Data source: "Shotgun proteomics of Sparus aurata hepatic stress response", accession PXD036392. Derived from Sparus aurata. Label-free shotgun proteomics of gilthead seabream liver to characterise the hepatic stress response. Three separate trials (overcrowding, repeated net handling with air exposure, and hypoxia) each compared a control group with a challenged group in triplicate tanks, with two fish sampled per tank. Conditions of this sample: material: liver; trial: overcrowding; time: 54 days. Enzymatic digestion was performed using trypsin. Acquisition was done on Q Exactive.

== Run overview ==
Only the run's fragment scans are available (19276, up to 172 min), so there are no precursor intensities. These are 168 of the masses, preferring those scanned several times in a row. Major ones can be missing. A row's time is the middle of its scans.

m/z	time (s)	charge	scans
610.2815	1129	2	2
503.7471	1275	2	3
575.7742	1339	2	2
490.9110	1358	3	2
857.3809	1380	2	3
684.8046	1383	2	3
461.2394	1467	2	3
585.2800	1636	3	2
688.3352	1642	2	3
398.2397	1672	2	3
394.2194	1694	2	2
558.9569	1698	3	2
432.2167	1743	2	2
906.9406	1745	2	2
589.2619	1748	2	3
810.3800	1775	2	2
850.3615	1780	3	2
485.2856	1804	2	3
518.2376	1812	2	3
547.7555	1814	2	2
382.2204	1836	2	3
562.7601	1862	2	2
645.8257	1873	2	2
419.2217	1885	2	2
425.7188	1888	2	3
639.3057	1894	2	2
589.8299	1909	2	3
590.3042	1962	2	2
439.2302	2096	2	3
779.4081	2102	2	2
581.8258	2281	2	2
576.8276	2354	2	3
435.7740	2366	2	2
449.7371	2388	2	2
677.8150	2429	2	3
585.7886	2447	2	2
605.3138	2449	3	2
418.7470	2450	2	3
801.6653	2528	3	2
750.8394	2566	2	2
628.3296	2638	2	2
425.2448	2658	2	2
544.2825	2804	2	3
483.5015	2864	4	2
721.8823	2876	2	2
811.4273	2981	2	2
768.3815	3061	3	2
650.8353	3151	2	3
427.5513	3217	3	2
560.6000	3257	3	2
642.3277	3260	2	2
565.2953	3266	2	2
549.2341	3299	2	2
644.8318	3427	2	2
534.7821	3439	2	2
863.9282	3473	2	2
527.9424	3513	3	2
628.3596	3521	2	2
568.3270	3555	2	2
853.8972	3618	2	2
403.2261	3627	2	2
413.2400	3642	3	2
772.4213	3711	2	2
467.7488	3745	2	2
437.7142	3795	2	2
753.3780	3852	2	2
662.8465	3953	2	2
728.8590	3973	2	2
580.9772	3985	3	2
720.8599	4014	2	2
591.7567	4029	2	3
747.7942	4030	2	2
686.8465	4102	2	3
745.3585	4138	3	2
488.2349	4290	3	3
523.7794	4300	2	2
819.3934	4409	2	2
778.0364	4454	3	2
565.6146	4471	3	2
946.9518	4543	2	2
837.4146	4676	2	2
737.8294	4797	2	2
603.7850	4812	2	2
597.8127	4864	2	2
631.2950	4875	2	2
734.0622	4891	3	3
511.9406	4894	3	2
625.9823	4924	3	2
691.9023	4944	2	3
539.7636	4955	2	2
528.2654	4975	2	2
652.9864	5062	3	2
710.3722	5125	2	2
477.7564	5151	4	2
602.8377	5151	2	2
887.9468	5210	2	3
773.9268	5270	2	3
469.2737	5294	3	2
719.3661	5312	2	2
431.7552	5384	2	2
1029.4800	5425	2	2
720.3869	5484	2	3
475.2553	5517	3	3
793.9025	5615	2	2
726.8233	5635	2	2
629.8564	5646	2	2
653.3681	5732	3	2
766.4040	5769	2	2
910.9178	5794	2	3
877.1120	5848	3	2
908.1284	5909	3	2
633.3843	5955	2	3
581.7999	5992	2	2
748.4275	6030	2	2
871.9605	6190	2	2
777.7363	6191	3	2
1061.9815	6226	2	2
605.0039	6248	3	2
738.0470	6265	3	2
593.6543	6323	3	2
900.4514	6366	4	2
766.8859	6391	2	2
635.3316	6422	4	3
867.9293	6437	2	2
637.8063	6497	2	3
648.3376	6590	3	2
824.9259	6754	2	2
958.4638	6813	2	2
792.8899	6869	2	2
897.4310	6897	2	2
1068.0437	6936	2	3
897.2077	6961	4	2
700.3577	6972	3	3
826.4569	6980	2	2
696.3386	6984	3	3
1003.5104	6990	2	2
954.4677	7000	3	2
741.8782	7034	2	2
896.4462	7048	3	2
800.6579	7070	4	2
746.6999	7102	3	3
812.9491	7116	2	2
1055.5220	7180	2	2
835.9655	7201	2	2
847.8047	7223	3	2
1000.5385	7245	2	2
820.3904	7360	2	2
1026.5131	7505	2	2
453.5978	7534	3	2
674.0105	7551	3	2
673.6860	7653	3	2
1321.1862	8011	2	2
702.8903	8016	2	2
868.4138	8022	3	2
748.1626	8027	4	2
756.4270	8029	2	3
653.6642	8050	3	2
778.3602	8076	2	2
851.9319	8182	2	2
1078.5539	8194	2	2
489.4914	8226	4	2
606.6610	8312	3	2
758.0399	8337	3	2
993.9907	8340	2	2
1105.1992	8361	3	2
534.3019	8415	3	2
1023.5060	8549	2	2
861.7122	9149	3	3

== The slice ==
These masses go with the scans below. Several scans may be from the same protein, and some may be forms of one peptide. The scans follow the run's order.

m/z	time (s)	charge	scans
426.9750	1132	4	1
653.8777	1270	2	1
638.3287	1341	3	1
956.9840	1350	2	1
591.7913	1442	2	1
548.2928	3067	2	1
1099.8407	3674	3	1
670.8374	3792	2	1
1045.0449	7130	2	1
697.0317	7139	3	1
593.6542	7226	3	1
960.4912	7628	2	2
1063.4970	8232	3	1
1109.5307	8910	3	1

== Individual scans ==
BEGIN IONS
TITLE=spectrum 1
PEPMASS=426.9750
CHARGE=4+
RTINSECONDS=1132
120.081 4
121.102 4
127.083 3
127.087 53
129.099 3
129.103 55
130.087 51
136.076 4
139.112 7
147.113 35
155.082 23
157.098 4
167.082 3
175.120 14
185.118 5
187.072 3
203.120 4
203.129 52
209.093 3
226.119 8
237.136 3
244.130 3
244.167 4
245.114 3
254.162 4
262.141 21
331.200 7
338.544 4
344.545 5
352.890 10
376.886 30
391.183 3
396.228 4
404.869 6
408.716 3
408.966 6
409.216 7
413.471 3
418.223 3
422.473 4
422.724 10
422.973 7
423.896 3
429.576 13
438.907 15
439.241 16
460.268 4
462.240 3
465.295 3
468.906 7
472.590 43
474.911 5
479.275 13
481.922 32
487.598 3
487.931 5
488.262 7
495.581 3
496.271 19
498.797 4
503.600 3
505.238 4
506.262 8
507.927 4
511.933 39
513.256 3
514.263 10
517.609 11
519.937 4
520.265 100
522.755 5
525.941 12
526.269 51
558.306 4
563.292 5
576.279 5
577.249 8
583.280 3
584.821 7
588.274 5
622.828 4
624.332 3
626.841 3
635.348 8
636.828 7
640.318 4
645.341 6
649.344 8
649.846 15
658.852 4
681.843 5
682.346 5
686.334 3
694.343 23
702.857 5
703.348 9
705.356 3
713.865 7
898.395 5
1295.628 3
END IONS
Matched peaks: 147.113 -> y1 | 262.141 -> y2 | 391.183 -> y3 | 577.249 -> y5 | 522.755 -> y9(2+) | 517.609 -> y13(3+) | 155.082 -> b2 | 331.200 -> b6(2+) | 338.544 -> b9(3+) | 376.886 -> b10(3+) | 438.907 -> b12(3+) | 481.922 -> b13(3+) | 520.265 -> b14(3+) | 129.103 -> y1-H2O | 130.087 -> y1-NH3 | 244.130 -> y2-H2O | 245.114 -> y2-NH3 | 488.262 -> b5-NH3 | 498.797 -> b9-NH3(2+) | 584.821 -> b11-NH3(2+) | 649.344 -> b12-NH3(2+) | 713.865 -> b13-NH3(2+) | 127.087 -> a2 | 422.473 -> precursor-H2O(4+) | 422.724 -> precursor-NH3(4+) | 187.072 -> int(GE) | 254.162 -> int(PR) | 422.973 -> precursor-NH3(4+)+i | 439.241 -> b12(3+)+i
Possible identities:
1. GPPRPRPVRDGEEDK	99%
Source protein: Y box binding protein 1 (YBX1, A0A671TKV3)

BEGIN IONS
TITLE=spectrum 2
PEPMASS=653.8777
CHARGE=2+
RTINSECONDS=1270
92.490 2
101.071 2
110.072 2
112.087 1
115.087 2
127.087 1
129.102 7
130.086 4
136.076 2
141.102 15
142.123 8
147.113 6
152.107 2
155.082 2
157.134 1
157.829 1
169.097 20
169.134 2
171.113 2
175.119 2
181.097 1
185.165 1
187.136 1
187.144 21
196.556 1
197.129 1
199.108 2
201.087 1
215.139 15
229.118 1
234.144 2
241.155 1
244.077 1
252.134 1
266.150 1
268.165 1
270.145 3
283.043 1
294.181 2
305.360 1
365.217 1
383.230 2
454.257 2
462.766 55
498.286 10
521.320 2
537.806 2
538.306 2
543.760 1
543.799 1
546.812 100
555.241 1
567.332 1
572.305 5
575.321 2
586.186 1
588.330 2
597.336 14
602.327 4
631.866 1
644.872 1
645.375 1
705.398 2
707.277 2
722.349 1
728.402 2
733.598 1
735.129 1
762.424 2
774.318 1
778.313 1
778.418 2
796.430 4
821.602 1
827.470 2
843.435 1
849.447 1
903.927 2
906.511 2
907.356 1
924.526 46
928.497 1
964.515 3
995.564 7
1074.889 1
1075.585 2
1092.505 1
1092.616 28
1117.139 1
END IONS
Matched peaks: 147.113 -> y1 | 234.144 -> y2 | 572.305 -> y6 | 728.402 -> y7 | 827.470 -> y8 | 924.526 -> y9 | 462.766 -> y9(2+) | 995.564 -> y10 | 498.286 -> y10(2+) | 1092.616 -> y11 | 546.812 -> y11(2+) | 597.336 -> y12(2+) | 215.139 -> b2 | 383.230 -> b4 | 129.102 -> y1-H2O | 130.086 -> y1-NH3 | 906.511 -> y9-H2O | 454.257 -> y9-NH3(2+) | 1075.585 -> y11-NH3 | 537.806 -> y11-H2O(2+) | 588.330 -> y12-H2O(2+) | 197.129 -> b2-H2O | 294.181 -> b3-H2O | 365.217 -> b4-H2O | 187.144 -> a2 | 644.872 -> precursor-H2O(2+) | 127.087 -> int(GP-CO) | 141.102 -> int(PA-CO) | 155.082 -> int(GP) | 169.097 -> int(PA) | 171.113 -> int(TP-CO) | 181.097 -> int(TP-H2O) | 199.108 -> int(TP) | 252.134 -> int(TPA-H2O) | 266.150 -> int(PAP) | 268.165 -> int(APV) | 270.145 -> int(TPA) | 521.320 -> int(PAPVR) | 112.087 -> immonium R-NH3 | 538.306 -> y11-H2O(2+)+i | 645.375 -> precursor-H2O(2+)+i
Possible identities:
1. ITPAPVRPSGPSK	99%
Source protein: Coatomer subunit delta (ARCN1, A0A671UKN7)

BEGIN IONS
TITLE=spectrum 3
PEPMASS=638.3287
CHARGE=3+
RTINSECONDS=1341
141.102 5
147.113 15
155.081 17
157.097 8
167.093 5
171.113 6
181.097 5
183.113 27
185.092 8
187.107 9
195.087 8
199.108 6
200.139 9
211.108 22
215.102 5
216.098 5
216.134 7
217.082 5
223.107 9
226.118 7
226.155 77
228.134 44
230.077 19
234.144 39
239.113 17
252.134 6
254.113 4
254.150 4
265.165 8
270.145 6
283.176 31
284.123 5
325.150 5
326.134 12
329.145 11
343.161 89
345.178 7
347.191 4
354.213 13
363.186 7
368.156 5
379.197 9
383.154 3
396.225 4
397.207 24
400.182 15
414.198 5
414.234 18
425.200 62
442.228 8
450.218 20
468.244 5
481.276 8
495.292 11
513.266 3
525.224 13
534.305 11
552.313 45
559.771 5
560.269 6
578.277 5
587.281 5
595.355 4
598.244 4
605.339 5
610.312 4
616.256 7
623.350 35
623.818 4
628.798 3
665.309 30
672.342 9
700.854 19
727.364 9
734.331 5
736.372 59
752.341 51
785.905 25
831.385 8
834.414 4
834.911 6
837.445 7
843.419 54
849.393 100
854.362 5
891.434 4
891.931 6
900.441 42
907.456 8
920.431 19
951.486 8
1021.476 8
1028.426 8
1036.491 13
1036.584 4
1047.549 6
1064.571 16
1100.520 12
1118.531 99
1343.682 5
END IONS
Matched peaks: 147.113 -> y1 | 234.144 -> y2 | 363.186 -> y3 | 450.218 -> y4 | 578.277 -> y5 | 665.309 -> y6 | 752.341 -> y7 | 849.393 -> y8 | 425.200 -> y8(2+) | 920.431 -> y9 | 1021.476 -> y10 | 1118.531 -> y11 | 559.771 -> y11(2+) | 623.818 -> y12(2+) | 1343.682 -> y13 | 672.342 -> y13(2+) | 700.854 -> y14(2+) | 736.372 -> y15(2+) | 785.905 -> y16(2+) | 843.419 -> y17(2+) | 900.441 -> y18(2+) | 228.134 -> b2 | 343.161 -> b3 | 442.228 -> b4 | 513.266 -> b5 | 1064.571 -> b11 | 216.134 -> y2-H2O | 345.178 -> y3-H2O | 560.269 -> y5-H2O | 734.331 -> y7-H2O | 831.385 -> y8-H2O | 1100.520 -> y11-H2O | 727.364 -> y15-H2O(2+) | 834.414 -> y17-H2O(2+) | 834.911 -> y17-NH3(2+) | 891.434 -> y18-H2O(2+) | 891.931 -> y18-NH3(2+) | 211.108 -> b2-NH3 | 325.150 -> b3-H2O | 326.134 -> b3-NH3 | 1047.549 -> b11-NH3 | 200.139 -> a2 | 414.234 -> a4 | 155.081 -> int(GP) | 157.097 -> int(PS-CO) | 171.113 -> int(VA) | 181.097 -> int(PT-H2O) | 185.092 -> int(PS) | 187.107 -> int(DV-CO) | 199.108 -> int(PT) | 215.102 -> int(DV) | 216.098 -> int(SQ) | 217.082 -> int(SE) | 226.118 -> int(AGP) | 226.155 -> int(PK) | 230.077 -> int(ND) | 252.134 -> int(PTA-H2O) | 270.145 -> int(PTA) | 283.176 -> int(GPK) | 329.145 -> int(NDV) | 354.213 -> int(AGPK) | 400.182 -> int(NDVA) | 495.292 -> int(PKPTA) | 616.256 -> int(PSSQSE)
Possible identities:
1. LNDVAGPKPTAPSSQSESK	90%
Source protein: Heparin binding growth factor (HDGF, A0A671VY78)
Likely co-fragmented peptide: THESMTQLAEK (2+, m/z 637.81): 239.113 -> b2 | 347.191 -> y3 | 368.156 -> b3 | 907.456 -> y8 | 1036.491 -> y9

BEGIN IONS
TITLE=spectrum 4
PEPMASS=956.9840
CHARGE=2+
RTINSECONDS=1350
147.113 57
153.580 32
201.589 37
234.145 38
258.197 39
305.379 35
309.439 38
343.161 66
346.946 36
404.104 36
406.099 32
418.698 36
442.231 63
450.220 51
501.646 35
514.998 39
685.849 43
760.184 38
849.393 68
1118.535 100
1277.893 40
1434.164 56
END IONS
The same neutral mass as scan 3, in a different charge state and at about the same time. The peaks in common include scan 3's b3, b4, y1, y2, y4, y8 and y11.
Matched peaks: 147.113 -> y1 | 234.145 -> y2 | 450.220 -> y4 | 849.393 -> y8 | 1118.535 -> y11 | 343.161 -> b3 | 442.231 -> b4
Possible identities:
1. LNDVAGPKPTAPSSQSESK	90%
Source protein: Heparin binding growth factor (HDGF, A0A671VY78)

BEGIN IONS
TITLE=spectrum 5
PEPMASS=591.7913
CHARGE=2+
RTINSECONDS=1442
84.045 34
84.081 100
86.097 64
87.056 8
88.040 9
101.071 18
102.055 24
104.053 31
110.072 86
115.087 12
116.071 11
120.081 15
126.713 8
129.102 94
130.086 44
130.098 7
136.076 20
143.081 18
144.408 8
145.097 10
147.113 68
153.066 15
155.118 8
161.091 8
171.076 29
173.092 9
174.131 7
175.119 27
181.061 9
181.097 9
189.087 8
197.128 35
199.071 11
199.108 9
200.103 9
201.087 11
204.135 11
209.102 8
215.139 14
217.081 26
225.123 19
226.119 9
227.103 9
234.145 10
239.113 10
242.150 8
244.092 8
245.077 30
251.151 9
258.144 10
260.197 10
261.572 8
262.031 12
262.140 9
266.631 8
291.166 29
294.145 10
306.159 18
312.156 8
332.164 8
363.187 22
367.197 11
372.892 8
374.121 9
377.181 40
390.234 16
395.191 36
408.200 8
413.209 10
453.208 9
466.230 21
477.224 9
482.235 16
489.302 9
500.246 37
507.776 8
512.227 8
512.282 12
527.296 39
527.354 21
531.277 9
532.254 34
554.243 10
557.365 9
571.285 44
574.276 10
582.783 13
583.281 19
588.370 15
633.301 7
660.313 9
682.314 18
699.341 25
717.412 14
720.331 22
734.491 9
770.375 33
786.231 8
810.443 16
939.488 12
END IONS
Matched peaks: 147.113 -> y1 | 262.140 -> y2 | 363.187 -> y3 | 500.246 -> y4 | 571.285 -> y5 | 699.341 -> y6 | 770.375 -> y7 | 225.123 -> b2 | 312.156 -> b3 | 129.102 -> y1-H2O | 130.086 -> y1-NH3 | 482.235 -> y4-H2O | 682.314 -> y6-NH3 | 377.181 -> y7-NH3(2+) | 294.145 -> b3-H2O | 395.191 -> b4-H2O | 466.230 -> b5-H2O | 84.045 -> a1 | 197.128 -> a2 | 582.783 -> precursor-H2O(2+) | 583.281 -> precursor-NH3(2+) | 408.200 -> int(AQAH) | 84.081 -> immonium K-NH3 | 86.097 -> immonium L/I | 88.040 -> immonium D | 101.071 -> immonium Q | 110.072 -> immonium H
Possible identities:
1. [Gln->pyro-Glu]-QLSTAQAHTDK	99%
Source protein: EBP cholestenol delta-isomerase (EBP, A0A671W8V4)

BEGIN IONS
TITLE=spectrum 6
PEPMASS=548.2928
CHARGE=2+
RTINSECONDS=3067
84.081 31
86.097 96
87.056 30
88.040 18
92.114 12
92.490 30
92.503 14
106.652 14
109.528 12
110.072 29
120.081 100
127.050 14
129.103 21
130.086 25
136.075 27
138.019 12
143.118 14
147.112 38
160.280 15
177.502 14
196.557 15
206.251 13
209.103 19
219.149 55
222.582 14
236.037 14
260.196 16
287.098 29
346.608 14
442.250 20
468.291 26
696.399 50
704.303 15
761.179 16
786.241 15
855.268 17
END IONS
Matched peaks: 147.112 -> y1 | 260.196 -> y2 | 468.291 -> y4 | 696.399 -> y6 | 287.098 -> b3 | 129.103 -> y1-H2O | 130.086 -> y1-NH3 | 88.040 -> a1 | 84.081 -> immonium K-NH3 | 86.097 -> immonium L/I | 87.056 -> immonium N | 110.072 -> immonium H
Possible identities:
1. DGNIDLAHLK	99%
Source protein: Glycine cleavage system P protein (GLDC, A0A671UM37)

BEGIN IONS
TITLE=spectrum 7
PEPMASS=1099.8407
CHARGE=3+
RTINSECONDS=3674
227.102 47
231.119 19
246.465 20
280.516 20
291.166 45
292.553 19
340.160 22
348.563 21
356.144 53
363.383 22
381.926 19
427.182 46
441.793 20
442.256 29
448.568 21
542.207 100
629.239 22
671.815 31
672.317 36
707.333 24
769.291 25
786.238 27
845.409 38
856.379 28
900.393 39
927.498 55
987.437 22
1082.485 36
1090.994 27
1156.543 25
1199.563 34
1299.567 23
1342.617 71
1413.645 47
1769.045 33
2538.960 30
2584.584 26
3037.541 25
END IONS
Matched peaks: 291.166 -> y3 | 845.409 -> y8 | 1342.617 -> y13 | 671.815 -> y13(2+) | 1413.645 -> y14 | 707.333 -> y14(2+) | 1199.563 -> y23(2+) | 900.393 -> b9 | 987.437 -> b10 | 1090.994 -> y21-NH3(2+) | 1082.485 -> b11-H2O | 340.160 -> int(PQN) | 356.144 -> int(PEE) | 427.182 -> int(PEEA) | 542.207 -> int(PEEAD) | 629.239 -> int(PEEADS) | 672.317 -> y13(2+)+i
Possible identities:
1. ISPEEADSASLPQNTNTEAPEVGDRPGEDGSK	60%
2. none of these	40%
Source protein: hypoxia-inducible factor-proline dioxygenase (EGLN1, A0A671VS12), if the peptide is right

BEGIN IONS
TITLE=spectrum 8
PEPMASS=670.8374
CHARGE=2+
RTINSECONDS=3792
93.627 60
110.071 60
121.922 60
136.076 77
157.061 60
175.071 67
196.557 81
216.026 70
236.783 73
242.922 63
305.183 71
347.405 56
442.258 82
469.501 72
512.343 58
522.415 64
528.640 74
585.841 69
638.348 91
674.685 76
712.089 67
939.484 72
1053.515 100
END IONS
Matched peaks: 305.183 -> y3 | 638.348 -> y6 | 939.484 -> y9 | 1053.515 -> y11 | 175.071 -> b2 | 157.061 -> b2-H2O | 136.076 -> immonium Y
Possible identities:
1. SSLGGSVDYGLTGK	90%
Source protein: Complex I assembly factor ACAD9, mitochondrial (ACAD9, A0A671WD65)

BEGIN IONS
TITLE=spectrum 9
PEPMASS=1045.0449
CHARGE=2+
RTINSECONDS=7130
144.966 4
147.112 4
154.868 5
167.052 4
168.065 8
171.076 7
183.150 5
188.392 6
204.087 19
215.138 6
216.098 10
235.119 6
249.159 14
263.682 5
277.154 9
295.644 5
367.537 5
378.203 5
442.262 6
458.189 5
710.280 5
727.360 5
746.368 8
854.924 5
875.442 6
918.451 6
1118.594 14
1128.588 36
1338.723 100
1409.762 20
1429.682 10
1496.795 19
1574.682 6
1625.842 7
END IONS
Matched peaks: 746.368 -> y6 | 918.451 -> y8 | 1128.588 -> y10 | 1338.723 -> y12 | 1409.762 -> y13 | 1496.795 -> y14 | 277.154 -> b2 | 378.203 -> b3 | 249.159 -> a2 | 215.138 -> int(LT) | 216.098 -> int(SQ)
Possible identities:
1. YLTSQSAPLPLTAAEEELR	90%
Source protein: Twinfilin-1 (TWF1, A0A671YCK4)

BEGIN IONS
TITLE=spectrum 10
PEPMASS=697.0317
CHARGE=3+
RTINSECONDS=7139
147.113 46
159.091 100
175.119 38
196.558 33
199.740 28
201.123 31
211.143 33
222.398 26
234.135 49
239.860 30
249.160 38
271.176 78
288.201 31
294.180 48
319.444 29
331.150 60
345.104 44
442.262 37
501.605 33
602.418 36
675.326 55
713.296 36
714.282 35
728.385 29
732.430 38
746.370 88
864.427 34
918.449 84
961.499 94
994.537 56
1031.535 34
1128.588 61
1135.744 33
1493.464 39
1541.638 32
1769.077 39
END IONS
The same neutral mass as scan 9, at another charge and at about the same time. The peaks in common include scan 9's y6, y8 and y10.
Matched peaks: 175.119 -> y1 | 288.201 -> y2 | 675.326 -> y5 | 746.370 -> y6 | 918.449 -> y8 | 1031.535 -> y9 | 1128.588 -> y10 | 961.499 -> b9 | 271.176 -> y2-NH3 | 249.160 -> a2
Possible identities:
1. YLTSQSAPLPLTAAEEELR	90%
Source protein: Twinfilin-1 (TWF1, A0A671YCK4)

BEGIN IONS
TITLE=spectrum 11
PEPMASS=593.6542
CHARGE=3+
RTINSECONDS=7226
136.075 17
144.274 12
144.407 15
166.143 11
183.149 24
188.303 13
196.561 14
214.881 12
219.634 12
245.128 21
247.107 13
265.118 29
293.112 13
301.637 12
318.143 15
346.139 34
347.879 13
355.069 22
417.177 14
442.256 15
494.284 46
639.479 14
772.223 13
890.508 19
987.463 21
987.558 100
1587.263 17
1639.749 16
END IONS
Matched peaks: 890.508 -> y7 | 987.558 -> y8 | 494.284 -> y8(2+) | 293.112 -> b2 | 346.139 -> b3-H2O | 417.177 -> b4-H2O | 265.118 -> a2 | 245.128 -> int(FP) | 136.075 -> immonium Y
Possible identities:
1. EYAAFPLPFIRPETK	60%
2. none of these	40%
Source protein: Glycine cleavage system P protein (GLDC, A0A671UM37), if the peptide is right

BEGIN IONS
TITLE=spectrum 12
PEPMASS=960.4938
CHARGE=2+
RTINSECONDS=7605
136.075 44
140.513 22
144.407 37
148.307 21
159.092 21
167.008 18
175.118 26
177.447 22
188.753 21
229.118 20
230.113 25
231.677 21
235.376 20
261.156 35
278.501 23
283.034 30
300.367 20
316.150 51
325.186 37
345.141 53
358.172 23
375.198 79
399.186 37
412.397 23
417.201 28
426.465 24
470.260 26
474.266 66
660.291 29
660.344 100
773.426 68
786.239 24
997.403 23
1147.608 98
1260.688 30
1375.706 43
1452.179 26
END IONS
Matched peaks: 261.156 -> y2 | 375.198 -> y3 | 474.266 -> y4 | 660.344 -> y5 | 773.426 -> y6 | 1147.608 -> y10 | 1260.688 -> y11 | 1375.706 -> y12 | 316.150 -> b3 | 417.201 -> b4 | 660.291 -> b6 | 358.172 -> y3-NH3 | 399.186 -> b4-H2O | 229.118 -> int(DL) | 230.113 -> int(TQ) | 345.141 -> int(TQD) | 159.092 -> immonium W
Possible identities:
1. SDLTQDISTSVLWVNNK	99%
Source protein: Glycine N-methyltransferase (GNMT, A0A671WPK4)

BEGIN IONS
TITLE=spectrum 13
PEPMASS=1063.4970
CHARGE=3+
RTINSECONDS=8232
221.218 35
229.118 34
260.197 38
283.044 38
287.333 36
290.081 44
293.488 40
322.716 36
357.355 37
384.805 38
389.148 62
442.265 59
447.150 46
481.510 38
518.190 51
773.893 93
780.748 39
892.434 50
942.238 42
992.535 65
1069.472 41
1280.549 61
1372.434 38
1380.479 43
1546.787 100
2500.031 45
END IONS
Matched peaks: 260.197 -> y2 | 992.535 -> y10 | 1546.787 -> y16 | 773.893 -> y16(2+) | 229.118 -> b2 | 389.148 -> b3 | 518.190 -> b4 | 1280.549 -> b11 | 290.081 -> int(C[Carbamidomethyl]E)
Possible identities:
1. DLC[Carbamidomethyl]EVTGYDNISFQPNSGAQGEYAGLAAIK	60%
2. none of these	40%
Source protein: Glycine cleavage system P protein (GLDC, A0A671UM37), if the peptide is right

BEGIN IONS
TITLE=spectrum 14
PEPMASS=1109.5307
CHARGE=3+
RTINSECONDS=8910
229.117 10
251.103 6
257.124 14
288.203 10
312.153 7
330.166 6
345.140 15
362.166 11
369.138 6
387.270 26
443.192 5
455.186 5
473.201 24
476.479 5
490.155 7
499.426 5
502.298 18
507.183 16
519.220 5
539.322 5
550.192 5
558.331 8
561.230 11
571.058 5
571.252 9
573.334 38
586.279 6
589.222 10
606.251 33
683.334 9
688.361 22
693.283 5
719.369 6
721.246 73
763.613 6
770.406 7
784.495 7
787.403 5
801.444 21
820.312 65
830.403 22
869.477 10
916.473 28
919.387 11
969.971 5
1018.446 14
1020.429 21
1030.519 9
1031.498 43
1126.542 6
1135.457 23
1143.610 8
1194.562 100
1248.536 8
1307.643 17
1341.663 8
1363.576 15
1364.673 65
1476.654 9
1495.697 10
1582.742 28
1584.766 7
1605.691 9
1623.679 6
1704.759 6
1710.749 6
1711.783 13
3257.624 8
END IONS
Matched peaks: 288.203 -> y2 | 387.270 -> y3 | 502.298 -> y4 | 573.334 -> y5 | 688.361 -> y6 | 801.444 -> y7 | 916.473 -> y8 | 1031.498 -> y9 | 1194.562 -> y10 | 1307.643 -> y11 | 1364.673 -> y12 | 1495.697 -> y13 | 1582.742 -> y14 | 1711.783 -> y15 | 345.140 -> b3 | 473.201 -> b4 | 683.334 -> b6 | 830.403 -> b7 | 1030.519 -> b9 | 455.186 -> b4-H2O | 1341.663 -> b12-H2O | 229.117 -> int(DI) | 257.124 -> int(QQ) | 312.153 -> int(SIE-H2O) | 330.166 -> int(SIE) | 558.331 -> int(PLFSI)
Possible identities:
1. TDQQPLFSIETVANAESMGIYDDIDADVLR	99%
Source protein: ATP synthase subunit gamma (ATP5F1C, A0A671XV82)

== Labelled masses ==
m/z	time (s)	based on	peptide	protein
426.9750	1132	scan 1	GPPRPRPVRDGEEDK	YBX1
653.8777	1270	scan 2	ITPAPVRPSGPSK	ARCN1
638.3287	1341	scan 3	LNDVAGPKPTAPSSQSESK	HDGF
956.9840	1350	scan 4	LNDVAGPKPTAPSSQSESK	HDGF
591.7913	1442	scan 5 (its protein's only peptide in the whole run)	[Gln->pyro-Glu]-QLSTAQAHTDK	EBP (rests on one peptide)
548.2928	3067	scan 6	DGNIDLAHLK	GLDC
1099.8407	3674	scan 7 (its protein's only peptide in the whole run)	ISPEEADSASLPQNTNTEAPEVGDRPGEDGSK (uncertain)	EGLN1, if the peptide is right (rests on one peptide)
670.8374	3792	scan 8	SSLGGSVDYGLTGK	ACAD9
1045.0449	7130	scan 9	YLTSQSAPLPLTAAEEELR	TWF1
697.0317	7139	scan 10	YLTSQSAPLPLTAAEEELR	TWF1
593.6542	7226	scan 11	EYAAFPLPFIRPETK (uncertain)	GLDC, if the peptide is right
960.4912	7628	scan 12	SDLTQDISTSVLWVNNK	GNMT
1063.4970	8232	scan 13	DLC[Carbamidomethyl]EVTGYDNISFQPNSGAQGEYAGLAAIK (uncertain)	GLDC, if the peptide is right
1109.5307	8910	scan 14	TDQQPLFSIETVANAESMGIYDDIDADVLR	ATP5F1C